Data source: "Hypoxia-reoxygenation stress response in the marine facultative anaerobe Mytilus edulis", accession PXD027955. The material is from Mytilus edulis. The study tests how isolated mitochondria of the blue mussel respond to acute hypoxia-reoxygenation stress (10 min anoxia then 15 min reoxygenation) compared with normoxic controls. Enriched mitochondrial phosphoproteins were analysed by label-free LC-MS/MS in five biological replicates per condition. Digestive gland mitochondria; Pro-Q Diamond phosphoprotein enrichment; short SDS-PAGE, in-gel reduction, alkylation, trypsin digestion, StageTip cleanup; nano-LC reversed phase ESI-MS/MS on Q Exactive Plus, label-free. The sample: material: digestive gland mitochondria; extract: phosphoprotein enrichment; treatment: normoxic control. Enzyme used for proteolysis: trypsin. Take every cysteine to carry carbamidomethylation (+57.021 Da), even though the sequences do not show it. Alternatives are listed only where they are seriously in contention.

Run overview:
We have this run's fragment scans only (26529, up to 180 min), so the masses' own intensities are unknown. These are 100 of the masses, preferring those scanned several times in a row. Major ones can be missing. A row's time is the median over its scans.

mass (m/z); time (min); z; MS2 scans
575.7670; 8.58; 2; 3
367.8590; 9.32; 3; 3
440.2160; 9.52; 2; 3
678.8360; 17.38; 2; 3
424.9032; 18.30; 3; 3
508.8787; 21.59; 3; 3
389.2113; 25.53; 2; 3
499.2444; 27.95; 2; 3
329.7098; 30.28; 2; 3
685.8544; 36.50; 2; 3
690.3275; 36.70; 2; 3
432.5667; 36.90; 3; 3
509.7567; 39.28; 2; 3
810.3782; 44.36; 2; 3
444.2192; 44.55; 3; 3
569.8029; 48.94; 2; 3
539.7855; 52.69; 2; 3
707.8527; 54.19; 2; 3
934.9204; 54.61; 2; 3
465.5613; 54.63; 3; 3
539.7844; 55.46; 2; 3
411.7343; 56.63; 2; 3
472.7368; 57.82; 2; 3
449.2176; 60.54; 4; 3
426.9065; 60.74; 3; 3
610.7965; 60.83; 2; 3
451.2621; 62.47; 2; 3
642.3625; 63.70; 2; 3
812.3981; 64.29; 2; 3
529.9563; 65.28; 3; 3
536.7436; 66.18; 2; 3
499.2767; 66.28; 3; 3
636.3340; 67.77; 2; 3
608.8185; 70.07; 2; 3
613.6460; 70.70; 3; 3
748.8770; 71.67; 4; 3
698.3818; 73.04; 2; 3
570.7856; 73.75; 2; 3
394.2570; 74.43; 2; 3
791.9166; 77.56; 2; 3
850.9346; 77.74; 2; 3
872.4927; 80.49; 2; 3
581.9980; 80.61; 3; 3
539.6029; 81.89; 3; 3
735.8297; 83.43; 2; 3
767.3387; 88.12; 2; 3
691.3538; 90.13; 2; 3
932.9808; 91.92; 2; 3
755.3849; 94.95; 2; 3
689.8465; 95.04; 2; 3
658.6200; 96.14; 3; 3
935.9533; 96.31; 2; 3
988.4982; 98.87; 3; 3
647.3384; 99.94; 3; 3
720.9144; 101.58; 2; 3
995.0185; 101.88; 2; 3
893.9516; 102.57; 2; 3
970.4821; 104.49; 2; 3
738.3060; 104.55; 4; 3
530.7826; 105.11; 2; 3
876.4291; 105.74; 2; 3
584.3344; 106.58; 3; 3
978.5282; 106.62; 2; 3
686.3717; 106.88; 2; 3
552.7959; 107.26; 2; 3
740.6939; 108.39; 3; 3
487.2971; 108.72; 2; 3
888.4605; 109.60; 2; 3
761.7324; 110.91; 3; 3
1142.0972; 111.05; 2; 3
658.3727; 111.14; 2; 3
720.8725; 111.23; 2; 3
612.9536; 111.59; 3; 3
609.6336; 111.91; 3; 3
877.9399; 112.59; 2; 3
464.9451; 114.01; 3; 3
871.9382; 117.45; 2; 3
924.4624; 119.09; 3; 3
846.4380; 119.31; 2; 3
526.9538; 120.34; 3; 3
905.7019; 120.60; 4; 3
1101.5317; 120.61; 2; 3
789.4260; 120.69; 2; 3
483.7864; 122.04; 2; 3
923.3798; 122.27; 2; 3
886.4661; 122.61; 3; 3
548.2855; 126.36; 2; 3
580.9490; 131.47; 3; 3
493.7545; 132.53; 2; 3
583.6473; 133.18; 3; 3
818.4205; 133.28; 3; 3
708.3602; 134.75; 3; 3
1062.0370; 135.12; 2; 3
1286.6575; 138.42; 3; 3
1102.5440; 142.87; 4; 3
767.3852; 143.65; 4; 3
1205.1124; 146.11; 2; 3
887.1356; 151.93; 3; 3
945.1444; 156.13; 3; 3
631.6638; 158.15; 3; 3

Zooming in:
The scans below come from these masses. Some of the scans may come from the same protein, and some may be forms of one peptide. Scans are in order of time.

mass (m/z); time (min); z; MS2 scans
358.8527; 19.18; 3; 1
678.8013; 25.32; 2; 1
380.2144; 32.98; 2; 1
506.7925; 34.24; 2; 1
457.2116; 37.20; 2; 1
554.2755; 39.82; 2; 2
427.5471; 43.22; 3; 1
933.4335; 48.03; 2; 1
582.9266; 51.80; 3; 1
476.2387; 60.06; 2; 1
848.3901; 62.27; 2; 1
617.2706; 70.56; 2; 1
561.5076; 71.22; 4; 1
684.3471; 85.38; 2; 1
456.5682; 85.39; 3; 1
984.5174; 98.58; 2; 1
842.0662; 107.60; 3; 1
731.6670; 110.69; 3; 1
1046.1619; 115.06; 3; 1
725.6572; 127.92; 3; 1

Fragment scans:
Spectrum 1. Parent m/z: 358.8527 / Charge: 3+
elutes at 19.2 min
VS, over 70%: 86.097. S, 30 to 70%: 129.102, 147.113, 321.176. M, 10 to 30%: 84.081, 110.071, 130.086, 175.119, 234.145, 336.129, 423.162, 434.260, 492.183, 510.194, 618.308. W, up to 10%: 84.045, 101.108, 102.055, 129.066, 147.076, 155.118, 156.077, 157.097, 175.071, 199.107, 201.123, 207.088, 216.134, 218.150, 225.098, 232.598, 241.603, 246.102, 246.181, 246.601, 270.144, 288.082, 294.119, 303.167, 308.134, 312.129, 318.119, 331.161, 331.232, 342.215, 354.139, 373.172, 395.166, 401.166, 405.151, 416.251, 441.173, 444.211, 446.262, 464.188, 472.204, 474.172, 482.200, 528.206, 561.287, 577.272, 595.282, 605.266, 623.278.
First choice: ESHSSLLSSK
Reliability: 0.99
Lower-ranked matches: none in contention
Annotation:
imm(E-H2O) 84.045
imm(K-NH3) 84.081
imm(L/I) 86.097
imm(K) 101.108
a_1 102.055
imm(H) 110.071
y_1-H2O 129.102
y_1-NH3 130.086
int SS-CO 147.076
y_1 147.113
int SS 175.071
int SL 201.123
int SH-H2O 207.088
y_2-H2O 216.134
int SH 225.098
y_2 234.145
int SHS-H2O 294.119
y_3-H2O 303.167
int SHS 312.129
y_3 321.176
b_3-H2O 336.129
b_3 354.139
y_4-H2O 416.251
b_4-H2O 423.162
y_4 434.260
b_4 441.173
b_5-H2O 510.194
b_5 528.206
b_6-H2O 623.278

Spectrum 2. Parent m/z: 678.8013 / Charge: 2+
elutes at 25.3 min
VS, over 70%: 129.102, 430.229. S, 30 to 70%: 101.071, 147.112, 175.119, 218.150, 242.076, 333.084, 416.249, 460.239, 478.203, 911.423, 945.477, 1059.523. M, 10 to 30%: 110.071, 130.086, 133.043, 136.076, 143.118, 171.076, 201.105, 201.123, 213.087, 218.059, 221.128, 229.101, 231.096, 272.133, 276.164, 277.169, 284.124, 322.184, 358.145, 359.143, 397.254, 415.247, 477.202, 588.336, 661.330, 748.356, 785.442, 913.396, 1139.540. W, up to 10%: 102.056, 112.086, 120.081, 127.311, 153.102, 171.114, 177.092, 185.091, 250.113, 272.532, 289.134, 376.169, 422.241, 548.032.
First choice: GCDLYCKPSEK
Reliability: 0.99
Lower-ranked matches: none in contention
Annotation:
imm(E) 102.056
y_1-H2O 129.102
y_1-NH3 130.086
imm(C(cam)) 133.043
imm(Y) 136.076
y_1 147.112
b_2 218.059
b_3 333.084
y_4 460.239
y_5 588.336
y_6 748.356
y_7 911.423
y_9 1139.540

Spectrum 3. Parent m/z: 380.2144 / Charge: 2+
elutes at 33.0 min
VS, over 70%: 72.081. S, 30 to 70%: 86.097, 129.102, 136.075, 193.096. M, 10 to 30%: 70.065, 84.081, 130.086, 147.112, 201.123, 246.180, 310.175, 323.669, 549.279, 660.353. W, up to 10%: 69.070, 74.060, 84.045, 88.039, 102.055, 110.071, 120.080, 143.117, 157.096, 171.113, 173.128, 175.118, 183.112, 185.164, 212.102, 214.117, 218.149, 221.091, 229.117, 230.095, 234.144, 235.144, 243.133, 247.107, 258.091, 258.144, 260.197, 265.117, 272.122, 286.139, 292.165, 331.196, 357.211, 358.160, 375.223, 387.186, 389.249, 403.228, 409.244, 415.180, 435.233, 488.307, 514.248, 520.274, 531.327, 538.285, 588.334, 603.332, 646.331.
First choice: VGDIEVK
Reliability: 0.99
Lower-ranked matches: none in contention
Annotation:
imm(V) 72.081
imm(E-H2O) 84.045
imm(K-NH3) 84.081
imm(L/I) 86.097
imm(D) 88.039
imm(E) 102.055
a_2 129.102
y_1-NH3 130.086
y_1 147.112
b_2 157.096
int DI-CO 201.123
int DI 229.117
int IE 243.133
y_2 246.180
b_3 272.122
int GDI 286.139
y_3-H2O 357.211
int DIE 358.160
y_3 375.223
int GDIE 415.180
y_4 488.307
b_5 514.248
y_5 603.332
y_6 660.353

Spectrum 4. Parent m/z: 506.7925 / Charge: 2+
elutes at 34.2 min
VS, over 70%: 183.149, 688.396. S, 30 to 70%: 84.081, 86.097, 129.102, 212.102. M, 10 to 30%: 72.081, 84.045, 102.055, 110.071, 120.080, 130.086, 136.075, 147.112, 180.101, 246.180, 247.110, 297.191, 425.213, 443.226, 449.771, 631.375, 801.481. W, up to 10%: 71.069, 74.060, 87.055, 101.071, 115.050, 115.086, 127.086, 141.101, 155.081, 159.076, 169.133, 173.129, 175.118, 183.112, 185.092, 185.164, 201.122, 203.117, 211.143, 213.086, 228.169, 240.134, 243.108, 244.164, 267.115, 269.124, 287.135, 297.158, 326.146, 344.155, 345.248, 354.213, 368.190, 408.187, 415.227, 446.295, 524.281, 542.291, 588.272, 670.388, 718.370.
First choice: GGPIGGQTVVK
Reliability: 0.99
Lower-ranked matches: none in contention
Annotation:
imm(V) 72.081
imm(T) 74.060
imm(Q-NH3) 84.045
imm(K-NH3) 84.081
imm(L/I) 86.097
a_2 87.055
imm(Q) 101.071
b_2 115.050
int GP-CO 127.086
y_1-H2O 129.102
y_1-NH3 130.086
y_1 147.112
int GP 155.081
int TV-CO 173.129
int TV-H2O 183.112
int PI-CO 183.149
int TV 201.122
int PI 211.143
b_3 212.102
y_2-H2O 228.169
int GGQ 243.108
y_2 246.180
int GQT-H2O 269.124
int GQT 287.135
int GGQT 344.155
y_3 345.248
y_4 446.295
y_9++ 449.771
y_6 631.375
y_7-H2O 670.388
y_7 688.396
y_8 801.481

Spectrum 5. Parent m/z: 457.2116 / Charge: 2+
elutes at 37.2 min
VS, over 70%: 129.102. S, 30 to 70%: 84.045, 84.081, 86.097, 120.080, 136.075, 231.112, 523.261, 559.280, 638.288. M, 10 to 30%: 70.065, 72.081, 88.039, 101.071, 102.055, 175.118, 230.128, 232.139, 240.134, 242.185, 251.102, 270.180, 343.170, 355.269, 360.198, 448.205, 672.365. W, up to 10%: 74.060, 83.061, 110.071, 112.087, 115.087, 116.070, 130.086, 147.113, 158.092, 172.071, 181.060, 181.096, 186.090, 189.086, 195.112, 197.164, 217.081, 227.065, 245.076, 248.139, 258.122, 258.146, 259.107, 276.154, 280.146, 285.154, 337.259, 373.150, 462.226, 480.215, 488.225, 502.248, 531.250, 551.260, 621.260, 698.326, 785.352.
First choice: QFDYQGR
Reliability: 0.99
Lower-ranked matches: none in contention
Annotation:
imm(Q-NH3) 84.045
imm(D) 88.039
a_1 101.071
imm(R-NH3) 112.087
imm(F) 120.080
imm(Y) 136.075
y_1-NH3 158.092
y_1 175.118
y_2 232.139
a_2 248.139
b_2-H2O 258.122
b_2-NH3 259.107
y_3-NH3 343.170
y_3 360.198
b_3-H2O 373.150
parent-H2O++ 448.205
y_4 523.261
y_5-NH3 621.260
y_5 638.288
y_6 785.352

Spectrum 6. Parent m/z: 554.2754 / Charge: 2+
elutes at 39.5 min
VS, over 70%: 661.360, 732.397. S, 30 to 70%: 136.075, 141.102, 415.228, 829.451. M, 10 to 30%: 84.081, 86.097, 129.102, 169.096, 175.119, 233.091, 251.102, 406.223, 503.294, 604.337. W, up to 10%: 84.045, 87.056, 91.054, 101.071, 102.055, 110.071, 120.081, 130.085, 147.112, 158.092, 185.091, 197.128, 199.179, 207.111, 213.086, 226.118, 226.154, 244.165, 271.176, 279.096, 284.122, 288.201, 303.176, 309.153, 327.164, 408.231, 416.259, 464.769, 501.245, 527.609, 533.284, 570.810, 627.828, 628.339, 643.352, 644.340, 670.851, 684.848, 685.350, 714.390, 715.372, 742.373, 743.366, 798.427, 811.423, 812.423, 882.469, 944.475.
First choice: YDPAGTSQIR
Reliability: 0.99
Lower-ranked matches: none in contention
Annotation:
imm(Q-NH3) 84.045
imm(L/I) 86.097
imm(Q) 101.071
imm(Y) 136.075
int PA-CO 141.102
y_1-NH3 158.092
int PA 169.096
y_1 175.119
int DP-CO 185.091
int DP 213.086
int PAG 226.118
a_2 251.102
y_2-NH3 271.176
b_2 279.096
int DPA 284.122
y_2 288.201
int PAGT 327.164
y_8-H2O++ 406.223
y_8++ 415.228
y_3 416.259
y_4 503.294
y_5 604.337
y_6-H2O 643.352
y_6-NH3 644.340
y_6 661.360
y_7-H2O 714.390
y_7-NH3 715.372
y_7 732.397
y_8-NH3 812.423
y_8 829.451
y_9 944.475

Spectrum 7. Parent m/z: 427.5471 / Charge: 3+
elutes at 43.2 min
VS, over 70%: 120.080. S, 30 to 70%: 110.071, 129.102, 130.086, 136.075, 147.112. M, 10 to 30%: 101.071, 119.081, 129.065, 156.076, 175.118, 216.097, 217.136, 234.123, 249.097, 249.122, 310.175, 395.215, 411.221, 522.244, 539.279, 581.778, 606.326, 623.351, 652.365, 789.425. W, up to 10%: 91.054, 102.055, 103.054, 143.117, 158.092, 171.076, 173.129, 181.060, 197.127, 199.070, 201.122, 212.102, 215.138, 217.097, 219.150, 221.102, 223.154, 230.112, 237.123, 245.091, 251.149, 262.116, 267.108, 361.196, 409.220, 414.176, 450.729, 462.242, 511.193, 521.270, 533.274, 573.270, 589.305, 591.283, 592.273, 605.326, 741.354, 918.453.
First choice: TNFEHLQTYK
Reliability: 0.99
Lower-ranked matches: none in contention
Annotation:
imm(Q) 101.071
imm(E) 102.055
imm(H) 110.071
imm(F) 120.080
y_1-H2O 129.102
y_1-NH3 130.086
imm(Y) 136.075
y_1 147.112
b_2-NH3 199.070
int QT-H2O 212.102
b_2 216.097
int HL-CO 223.154
int QT 230.112
int NF-CO 234.123
int EH-H2O 249.097
int HL 251.149
int NF 262.116
int EH 267.108
y_2 310.175
y_6++ 395.215
y_3 411.221
int FEH 414.176
y_7-H2O++ 450.729
y_4-H2O 521.270
y_8++ 533.274
y_4 539.279
y_9-NH3++ 581.778
y_5 652.365
y_6 789.425
y_7 918.453

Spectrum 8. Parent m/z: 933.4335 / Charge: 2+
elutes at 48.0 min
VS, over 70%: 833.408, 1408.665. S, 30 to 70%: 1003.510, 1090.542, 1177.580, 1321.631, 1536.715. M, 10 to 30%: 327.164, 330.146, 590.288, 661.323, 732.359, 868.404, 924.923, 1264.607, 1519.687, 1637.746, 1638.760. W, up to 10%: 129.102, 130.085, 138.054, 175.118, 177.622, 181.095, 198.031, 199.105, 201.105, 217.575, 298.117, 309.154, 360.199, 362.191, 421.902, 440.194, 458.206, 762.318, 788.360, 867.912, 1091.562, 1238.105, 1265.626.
First choice: MPTQSGSSSAVTAATENAR
Reliability: 0.99
Lower-ranked matches: none in contention
Annotation:
y_1 175.118
int PT-H2O 181.095
int PT 199.105
a_2 201.105
int PTQ-H2O 309.154
int PTQ 327.164
b_3 330.146
y_3 360.199
b_4-H2O 440.194
b_4 458.206
y_5 590.288
y_6 661.323
y_7 732.359
y_8 833.408
y_18++ 867.912
parent-NH3++ 924.923
y_10 1003.510
y_11 1090.542
y_12 1177.580
y_13 1264.607
y_14 1321.631
y_15 1408.665
y_16-NH3 1519.687
y_16 1536.715
y_17 1637.746
y_17 iso1 1638.760

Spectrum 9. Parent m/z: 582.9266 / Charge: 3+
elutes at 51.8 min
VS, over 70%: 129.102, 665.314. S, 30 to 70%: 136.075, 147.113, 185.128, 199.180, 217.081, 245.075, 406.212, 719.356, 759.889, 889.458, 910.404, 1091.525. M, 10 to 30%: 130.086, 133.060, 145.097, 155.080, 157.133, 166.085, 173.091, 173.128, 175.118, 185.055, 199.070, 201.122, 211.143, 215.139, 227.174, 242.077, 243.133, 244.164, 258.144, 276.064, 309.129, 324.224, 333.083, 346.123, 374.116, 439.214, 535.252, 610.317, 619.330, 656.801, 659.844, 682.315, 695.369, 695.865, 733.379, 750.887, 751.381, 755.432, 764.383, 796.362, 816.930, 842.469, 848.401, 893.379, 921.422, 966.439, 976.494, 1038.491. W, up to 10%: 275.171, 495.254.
First choice: ATDEEYKNNFECVK
Reliability: 0.99
Lower-ranked matches: none in contention
Annotation:
y_1-H2O 129.102
y_1-NH3 130.086
imm(Y) 136.075
a_2 145.097
y_1 147.113
b_2-H2O 155.080
b_2 173.091
int TDE 346.123
int DEE 374.116
y_3 406.212
y_4 535.252
y_10-H2O++ 656.801
y_5 682.315
y_6 796.362
y_7-NH3 893.379
y_7 910.404
y_8 1038.491

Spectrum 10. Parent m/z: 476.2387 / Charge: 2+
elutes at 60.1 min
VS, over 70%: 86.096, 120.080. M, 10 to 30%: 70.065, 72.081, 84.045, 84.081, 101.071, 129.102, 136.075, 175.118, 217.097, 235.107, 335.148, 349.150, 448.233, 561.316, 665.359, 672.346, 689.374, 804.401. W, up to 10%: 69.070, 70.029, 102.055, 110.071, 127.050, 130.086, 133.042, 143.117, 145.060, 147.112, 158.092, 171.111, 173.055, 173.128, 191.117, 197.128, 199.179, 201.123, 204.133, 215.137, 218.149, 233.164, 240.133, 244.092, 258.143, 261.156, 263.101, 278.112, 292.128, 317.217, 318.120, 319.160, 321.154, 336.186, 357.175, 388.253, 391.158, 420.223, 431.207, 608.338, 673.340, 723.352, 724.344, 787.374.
First choice: FDQLICR
Reliability: 0.99
Lower-ranked matches: none in contention
Annotation:
imm(Q-NH3) 84.045
imm(L/I) 86.096
imm(Q) 101.071
imm(F) 120.080
imm(C(cam)) 133.042
y_1-NH3 158.092
y_1 175.118
a_2 235.107
int DQ 244.092
b_2 263.101
y_2-NH3 318.120
y_2 335.148
int DQL 357.175
b_3 391.158
y_3-NH3 431.207
y_3 448.233
y_4 561.316
y_5-NH3 672.346
y_5 689.374
y_6-NH3 787.374
y_6 804.401

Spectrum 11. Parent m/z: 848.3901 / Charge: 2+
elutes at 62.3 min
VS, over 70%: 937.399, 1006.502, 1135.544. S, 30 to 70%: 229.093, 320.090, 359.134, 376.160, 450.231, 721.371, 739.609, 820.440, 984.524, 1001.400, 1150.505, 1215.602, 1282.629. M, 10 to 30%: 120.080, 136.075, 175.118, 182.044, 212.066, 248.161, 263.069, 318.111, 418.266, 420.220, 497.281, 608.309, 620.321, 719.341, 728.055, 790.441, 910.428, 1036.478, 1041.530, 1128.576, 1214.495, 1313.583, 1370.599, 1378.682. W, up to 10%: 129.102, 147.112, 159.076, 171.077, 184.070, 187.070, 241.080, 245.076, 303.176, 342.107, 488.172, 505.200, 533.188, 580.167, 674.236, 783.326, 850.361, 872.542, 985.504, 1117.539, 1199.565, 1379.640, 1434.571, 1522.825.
First choice: DAMYSSGHGGSLLSTGR
Reliability: 0.99
Lower-ranked matches: none in contention
Annotation:
imm(Y) 136.075
a_2 159.076
y_1 175.118
b_2 187.070
b_3 318.111
y_4 420.220
y_13++ 608.309
y_8 790.441
y_10 984.524
y_11 1041.530
y_12 1128.576
y_13 1215.602
y_14 1378.682

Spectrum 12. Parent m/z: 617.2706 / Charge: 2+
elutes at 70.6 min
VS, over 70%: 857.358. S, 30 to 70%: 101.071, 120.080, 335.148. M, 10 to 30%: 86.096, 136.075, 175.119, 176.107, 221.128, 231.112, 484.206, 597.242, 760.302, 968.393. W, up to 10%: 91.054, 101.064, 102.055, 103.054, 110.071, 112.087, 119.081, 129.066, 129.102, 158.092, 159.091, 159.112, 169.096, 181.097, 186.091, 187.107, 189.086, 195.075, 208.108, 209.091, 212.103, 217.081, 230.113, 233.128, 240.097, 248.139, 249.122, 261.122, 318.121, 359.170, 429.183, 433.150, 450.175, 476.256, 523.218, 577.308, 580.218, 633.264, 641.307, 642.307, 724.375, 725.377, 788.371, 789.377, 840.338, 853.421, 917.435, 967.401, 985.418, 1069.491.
First choice: FTQPYFDCR
Reliability: 0.99
Lower-ranked matches: none in contention
Annotation:
imm(Q) 101.071
imm(R-NH3) 112.087
imm(F) 120.080
imm(Y) 136.075
y_1-NH3 158.092
y_1 175.119
int TQ-H2O 212.103
a_2 221.128
int TQ 230.113
b_2-H2O 231.112
int PY-CO 233.128
b_2 249.122
int PY 261.122
y_2-NH3 318.121
y_2 335.148
b_3-H2O 359.170
y_6++ 429.183
y_3-NH3 433.150
y_3 450.175
y_7-H2O++ 484.206
int PYFD 523.218
y_4-NH3 580.218
y_4 597.242
y_5 760.302
y_6-NH3 840.338
y_6 857.358
y_7-H2O 967.401
y_7-NH3 968.393
y_7 985.418

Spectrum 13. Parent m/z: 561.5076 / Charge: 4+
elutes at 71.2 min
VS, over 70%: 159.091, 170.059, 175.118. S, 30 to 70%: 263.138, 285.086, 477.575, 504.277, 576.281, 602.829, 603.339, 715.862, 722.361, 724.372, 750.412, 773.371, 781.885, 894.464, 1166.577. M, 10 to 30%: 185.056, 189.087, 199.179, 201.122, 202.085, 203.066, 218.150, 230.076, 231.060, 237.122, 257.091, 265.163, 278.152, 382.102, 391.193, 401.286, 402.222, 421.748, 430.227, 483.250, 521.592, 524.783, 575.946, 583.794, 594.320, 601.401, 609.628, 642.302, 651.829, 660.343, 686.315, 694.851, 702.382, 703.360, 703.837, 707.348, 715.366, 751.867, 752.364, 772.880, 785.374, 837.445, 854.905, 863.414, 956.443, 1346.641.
First choice: WDDTYDQDNYLREPTRR
Reliability: 0.99
Lower-ranked matches: none in contention
Annotation:
imm(W) 159.091
y_1 175.118
y_4++ 265.163
int NYL 391.193
y_9+++ 402.222
y_11+++ 483.250
y_12+++ 521.592
y_13+++ 575.946
y_13+++ iso1 576.281
y_9-NH3++ 594.320
y_9++ 602.829
y_14+++ 609.628
y_10-NH3++ 651.829
y_10++ 660.343
y_16+++ 686.315
y_11-H2O++ 715.366
y_11-NH3++ 715.862
y_11++ 724.372
y_12-H2O++ 772.880
y_12-NH3++ 773.371
y_12++ 781.885
y_13-NH3++ 854.905
y_13++ 863.414

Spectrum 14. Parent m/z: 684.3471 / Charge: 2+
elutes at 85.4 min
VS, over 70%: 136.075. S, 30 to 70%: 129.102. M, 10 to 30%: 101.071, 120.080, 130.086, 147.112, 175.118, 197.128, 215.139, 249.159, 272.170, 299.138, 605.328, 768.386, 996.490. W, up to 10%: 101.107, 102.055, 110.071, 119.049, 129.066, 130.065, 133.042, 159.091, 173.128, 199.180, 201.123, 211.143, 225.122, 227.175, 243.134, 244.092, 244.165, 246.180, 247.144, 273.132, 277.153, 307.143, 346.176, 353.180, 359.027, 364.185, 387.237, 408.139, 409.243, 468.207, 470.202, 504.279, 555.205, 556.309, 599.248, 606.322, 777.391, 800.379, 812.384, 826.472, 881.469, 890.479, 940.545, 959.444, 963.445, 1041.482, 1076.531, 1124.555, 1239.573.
First choice: KYIYEDFYVK
Reliability: 0.99
Lower-ranked matches: none in contention
Annotation:
a_1 101.107
imm(E) 102.055
imm(F) 120.080
y_1-H2O 129.102
y_1-NH3 130.086
imm(Y) 136.075
y_1 147.112
y_2 246.180
b_3-H2O 387.237
int YED 408.139
y_3 409.243
int YEDF 555.205
y_4 556.309
y_6 800.379
b_6 812.384
b_7 959.444
y_7 963.445
y_8 1076.531
y_9 1239.573

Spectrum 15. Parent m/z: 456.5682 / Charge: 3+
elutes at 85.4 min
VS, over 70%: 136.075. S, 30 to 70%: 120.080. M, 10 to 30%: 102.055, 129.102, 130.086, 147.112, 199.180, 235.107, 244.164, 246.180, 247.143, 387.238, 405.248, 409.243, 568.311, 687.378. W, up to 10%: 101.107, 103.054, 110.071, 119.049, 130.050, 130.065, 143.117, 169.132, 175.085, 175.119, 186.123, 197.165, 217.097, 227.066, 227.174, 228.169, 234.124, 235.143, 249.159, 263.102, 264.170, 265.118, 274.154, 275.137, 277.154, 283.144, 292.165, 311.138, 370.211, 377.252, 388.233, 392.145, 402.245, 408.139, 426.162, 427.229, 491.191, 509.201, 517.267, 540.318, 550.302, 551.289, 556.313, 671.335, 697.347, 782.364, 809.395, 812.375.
The same neutral mass as scan 14, at another charge and at about the same time. The peaks in common include that scan's b_6, y_1, y_2, y_3 and y_4.
First choice: KYIYEDFYVK
Reliability: 0.99
Lower-ranked matches: none in contention
Annotation:
a_1 101.107
imm(E) 102.055
imm(F) 120.080
y_1-H2O 129.102
y_1-NH3 130.086
imm(Y) 136.075
y_1 147.112
y_2-H2O 228.169
int DF-CO 235.107
y_2 246.180
int YI-CO 249.159
int DF 263.102
a_2 264.170
b_2-H2O 274.154
b_2-NH3 275.137
int YI 277.154
int FY-CO 283.144
b_2 292.165
int FY 311.138
a_3 377.252
b_3-H2O 387.238
int EDF 392.145
b_3 405.248
int YED 408.139
y_3 409.243
int DFY 426.162
a_4 540.318
b_4-H2O 550.302
b_4-NH3 551.289
y_4 556.313
b_4 568.311
y_5 671.335
b_5 697.347
y_6-H2O 782.364
b_6 812.375

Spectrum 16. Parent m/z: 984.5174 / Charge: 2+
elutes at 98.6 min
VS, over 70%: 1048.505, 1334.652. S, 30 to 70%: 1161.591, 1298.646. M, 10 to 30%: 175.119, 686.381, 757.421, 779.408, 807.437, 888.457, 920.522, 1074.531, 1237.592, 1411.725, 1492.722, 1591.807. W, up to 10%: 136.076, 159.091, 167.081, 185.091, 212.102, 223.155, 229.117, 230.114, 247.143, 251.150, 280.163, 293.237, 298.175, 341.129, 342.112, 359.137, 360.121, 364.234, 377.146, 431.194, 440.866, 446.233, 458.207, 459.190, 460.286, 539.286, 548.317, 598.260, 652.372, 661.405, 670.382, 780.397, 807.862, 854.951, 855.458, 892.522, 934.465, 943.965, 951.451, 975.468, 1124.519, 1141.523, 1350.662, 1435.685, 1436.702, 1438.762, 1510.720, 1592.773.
First choice: TSAPSLLHLPGDVAYGVDR
Reliability: 0.99
Lower-ranked matches: none in contention
Annotation:
imm(Y) 136.076
int PS-H2O 167.081
y_1 175.119
int PS 185.091
int LH-CO 223.155
int LH 251.150
int PSL-H2O 280.163
int PSL 298.175
int LLH 364.234
y_4 446.233
b_6-H2O 539.286
int PSLLH 548.317
b_7-H2O 652.372
int PSLLHL 661.405
b_7 670.382
y_7 779.408
b_8 807.437
y_16++ 854.951
y_16++ iso1 855.458
b_18-H2O++ 888.457
a_9 892.522
b_9 920.522
y_9 951.451
y_10 1048.505
y_11 1161.591
y_12 1298.646
y_13 1411.725
Looks chimeric with: QTM(ox)VGTPYWMAPEVVSR, 2+, precursor 984.47. Ions: b_2 230.114, b_3 377.146, y_4 460.286, y_6 686.381, y_7 757.421, y_11 1334.652, y_13 1492.722

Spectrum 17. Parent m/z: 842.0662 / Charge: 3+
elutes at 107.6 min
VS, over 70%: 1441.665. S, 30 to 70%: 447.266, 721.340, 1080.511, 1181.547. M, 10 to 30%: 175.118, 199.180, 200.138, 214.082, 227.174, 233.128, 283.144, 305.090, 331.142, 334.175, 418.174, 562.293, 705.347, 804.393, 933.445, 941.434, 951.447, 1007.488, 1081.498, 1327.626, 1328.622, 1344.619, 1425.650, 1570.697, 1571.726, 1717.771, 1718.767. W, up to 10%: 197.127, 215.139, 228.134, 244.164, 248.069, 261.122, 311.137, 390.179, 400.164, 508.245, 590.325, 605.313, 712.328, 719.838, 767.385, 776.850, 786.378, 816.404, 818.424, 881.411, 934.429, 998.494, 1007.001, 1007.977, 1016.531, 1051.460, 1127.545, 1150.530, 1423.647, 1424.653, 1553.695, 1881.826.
First choice: ILSCGLYFEPYTFENQDGSKR
Reliability: 0.99
Lower-ranked matches: none in contention
Annotation:
y_1 175.118
a_2 199.180
b_2 227.174
int PY-CO 233.128
int SC 248.069
int PY 261.122
int YF-CO 283.144
int SCG 305.090
int YF 311.137
int CGL 331.142
int GLY 334.175
int LSCG 418.174
y_4 447.266
y_5 562.293
y_12-H2O++ 712.328
y_12++ 721.340
y_13-H2O++ 776.850
y_7-H2O 786.378
y_7 804.393
y_8 933.445
y_9 1080.511
y_10 1181.547
y_11 1344.619
y_12-H2O 1423.647
y_12-NH3 1424.653
y_12 1441.665
y_13-NH3 1553.695
y_13 1570.697
y_14 1717.771
y_14 iso1 1718.767

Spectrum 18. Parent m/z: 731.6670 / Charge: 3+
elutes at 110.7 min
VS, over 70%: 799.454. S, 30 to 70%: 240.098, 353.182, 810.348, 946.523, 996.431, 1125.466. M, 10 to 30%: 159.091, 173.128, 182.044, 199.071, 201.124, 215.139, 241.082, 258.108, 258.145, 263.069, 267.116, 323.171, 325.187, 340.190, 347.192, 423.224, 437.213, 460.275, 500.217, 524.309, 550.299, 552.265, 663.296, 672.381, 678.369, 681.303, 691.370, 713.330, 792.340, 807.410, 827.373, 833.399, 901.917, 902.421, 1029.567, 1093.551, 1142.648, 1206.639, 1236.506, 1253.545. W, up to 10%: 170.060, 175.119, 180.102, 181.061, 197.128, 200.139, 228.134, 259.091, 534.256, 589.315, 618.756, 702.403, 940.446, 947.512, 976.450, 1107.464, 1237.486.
First choice: DM(ox)KPPQNLQEWEEEFEK
Reliability: 0.99
Lower-ranked matches: none in contention
Annotation:
imm(W) 159.091
b_2-CH4SO 199.071
y_2-H2O 258.145
b_2 263.069
int PPQ 323.171
y_3 423.224
int PPQN 437.213
y_4-H2O 534.256
int PPQNL 550.299
y_4 552.265
y_9-NH3++ 618.756
y_5-H2O 663.296
y_5 681.303
b_6 713.330
y_6-H2O 792.340
y_6 810.348
b_7 827.373
y_14++ 901.917
y_14++ iso1 902.421
b_8 940.446
y_7 996.431
y_8-H2O 1107.464
y_8 1125.466
y_9-NH3 1236.506
y_9 1253.545

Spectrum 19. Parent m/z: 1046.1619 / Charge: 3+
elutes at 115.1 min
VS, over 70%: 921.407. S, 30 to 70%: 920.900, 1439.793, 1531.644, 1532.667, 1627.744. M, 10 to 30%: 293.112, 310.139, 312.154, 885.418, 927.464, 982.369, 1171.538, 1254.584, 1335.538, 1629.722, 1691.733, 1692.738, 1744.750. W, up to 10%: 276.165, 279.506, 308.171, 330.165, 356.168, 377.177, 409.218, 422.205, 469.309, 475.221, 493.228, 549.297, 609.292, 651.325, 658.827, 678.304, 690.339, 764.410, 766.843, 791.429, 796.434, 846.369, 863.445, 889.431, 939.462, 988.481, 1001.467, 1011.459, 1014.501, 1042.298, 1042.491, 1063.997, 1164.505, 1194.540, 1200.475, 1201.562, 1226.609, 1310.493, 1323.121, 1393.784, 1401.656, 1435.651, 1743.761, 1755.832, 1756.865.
First choice: ETVYEIQFHAVKPEFM(ox)EDYLNQFSR
Reliability: 0.90
Lower-ranked matches: none in contention
Annotation:
b_3-H2O 312.154
b_3 330.165
y_3 409.218
b_4-H2O 475.221
b_4 493.228
y_5 651.325
y_13++ 846.369
y_7 927.464
y_8 1042.491
y_17++ 1063.997
y_9 1171.538
y_19++ 1201.562
y_13-CH4SO 1627.744
y_13 1691.733
y_13 iso1 1692.738
y_14-CH4SO 1755.832

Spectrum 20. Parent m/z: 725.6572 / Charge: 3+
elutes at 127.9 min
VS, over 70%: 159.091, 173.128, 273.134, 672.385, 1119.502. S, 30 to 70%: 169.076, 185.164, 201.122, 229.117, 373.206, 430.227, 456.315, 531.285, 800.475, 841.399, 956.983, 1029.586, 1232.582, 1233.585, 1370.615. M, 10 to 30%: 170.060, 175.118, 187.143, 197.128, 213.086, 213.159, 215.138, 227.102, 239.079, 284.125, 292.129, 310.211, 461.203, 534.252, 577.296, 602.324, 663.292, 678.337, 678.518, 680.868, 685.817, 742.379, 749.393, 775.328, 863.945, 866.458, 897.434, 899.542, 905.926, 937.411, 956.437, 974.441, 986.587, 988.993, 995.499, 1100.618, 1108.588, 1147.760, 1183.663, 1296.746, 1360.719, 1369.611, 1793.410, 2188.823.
First choice: NWEDM(ox)LHLYDYTFGPEK with an M+1 precursor
Reliability: 0.95
Lower-ranked matches: none in contention
Annotation:
imm(W) 159.091
a_2 273.134
int GPE 284.125
y_3 373.206
y_4 430.227
y_5 577.296
y_6 678.337
y_7 841.399
y_15++ 937.411
y_8 956.437
y_9 1119.502
y_10 1232.582
y_10 iso1 1233.585
y_11 1369.611
y_11 iso1 1370.615

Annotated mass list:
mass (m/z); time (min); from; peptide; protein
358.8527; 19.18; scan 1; ESHSSLLSSK; Protein NipSnap homolog 1,Protein NipSnap homolog 2,Protein NipSnap (A0A8S3R5M2)
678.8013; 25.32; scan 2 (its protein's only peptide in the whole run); GCDLYCKPSEK; EGF-like domain-containing protein (A0A8S3SZQ0) (rests on one peptide)
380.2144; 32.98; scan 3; VGDIEVK; ACTR2 (A0A8S3QJC0)
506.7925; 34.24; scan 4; GGPIGGQTVVK; SURF1-like protein (A0A8S3QVN2)
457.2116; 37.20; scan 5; QFDYQGR; GPR158/179 extracellular domain-containing protein (A0A8S3UBG0)
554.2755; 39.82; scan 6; YDPAGTSQIR; GPR158/179 extracellular domain-containing protein (A0A8S3UBG0)
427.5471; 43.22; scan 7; TNFEHLQTYK; GPR158/179 extracellular domain-containing protein (A0A8S3UBG0)
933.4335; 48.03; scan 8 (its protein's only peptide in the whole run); MPTQSGSSSAVTAATENAR; Uncharacterized protein (A0A8S3TUS9) (rests on one peptide)
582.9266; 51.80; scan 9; ATDEEYKNNFECVK; GPR158/179 extracellular domain-containing protein (A0A8S3UBG0)
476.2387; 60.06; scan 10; FDQLICR; GPR158/179 extracellular domain-containing protein (A0A8S3UBG0)
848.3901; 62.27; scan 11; DAMYSSGHGGSLLSTGR; SURF1-like protein (A0A8S3QVN2)
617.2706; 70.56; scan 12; FTQPYFDCR; GPR158/179 extracellular domain-containing protein (A0A8S3UBG0)
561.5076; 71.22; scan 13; WDDTYDQDNYLREPTRR; GPR158/179 extracellular domain-containing protein (A0A8S3UBG0)
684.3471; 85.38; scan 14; KYIYEDFYVK; GPR158/179 extracellular domain-containing protein (A0A8S3UBG0)
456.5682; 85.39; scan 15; KYIYEDFYVK; GPR158/179 extracellular domain-containing protein (A0A8S3UBG0)
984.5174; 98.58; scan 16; TSAPSLLHLPGDVAYGVDR; GPR158/179 extracellular domain-containing protein (A0A8S3UBG0)
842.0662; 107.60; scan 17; ILSCGLYFEPYTFENQDGSKR; GPR158/179 extracellular domain-containing protein (A0A8S3UBG0)
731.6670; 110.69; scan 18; DM(ox)KPPQNLQEWEEEFEK; COX15 (A0A8S3UUY7)
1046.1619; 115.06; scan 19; ETVYEIQFHAVKPEFM(ox)EDYLNQFSR; Protein NipSnap homolog 1,Protein NipSnap homolog 2,Protein NipSnap (A0A8S3R5M2)
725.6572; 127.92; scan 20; NWEDM(ox)LHLYDYTFGPEK with an M+1 precursor; ACTR2 (A0A8S3QJC0)

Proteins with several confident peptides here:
- Scans 1 and 19: 2 peptides of Protein NipSnap homolog 1,Protein NipSnap homolog 2,Protein NipSnap (MEDL_18451, A0A8S3R5M2). These scans cover residues 56-90 of its 280 residues.
- Scans 3 and 20: 2 peptides of ACTR2 (MEDL_11665, A0A8S3QJC0). These scans cover residues 47-53 and 81-97 of its 394 residues.
- Scans 4 and 11: 2 peptides of SURF1-like protein (MEDL_15462, A0A8S3QVN2). These scans cover residues 113-129 and 229-239 of its 285 residues.
- Scans 5, 6, 7, 9, 10, 12, 13, 14, 15, 16 and 17: 10 peptides of GPR158/179 extracellular domain-containing protein (MEDL_55765, A0A8S3UBG0). These scans cover residues 144-160, 248-256, 369-382, 511-536, 586-606, 631-640, 647-656, 663-672 and 817-823 of its 850 residues.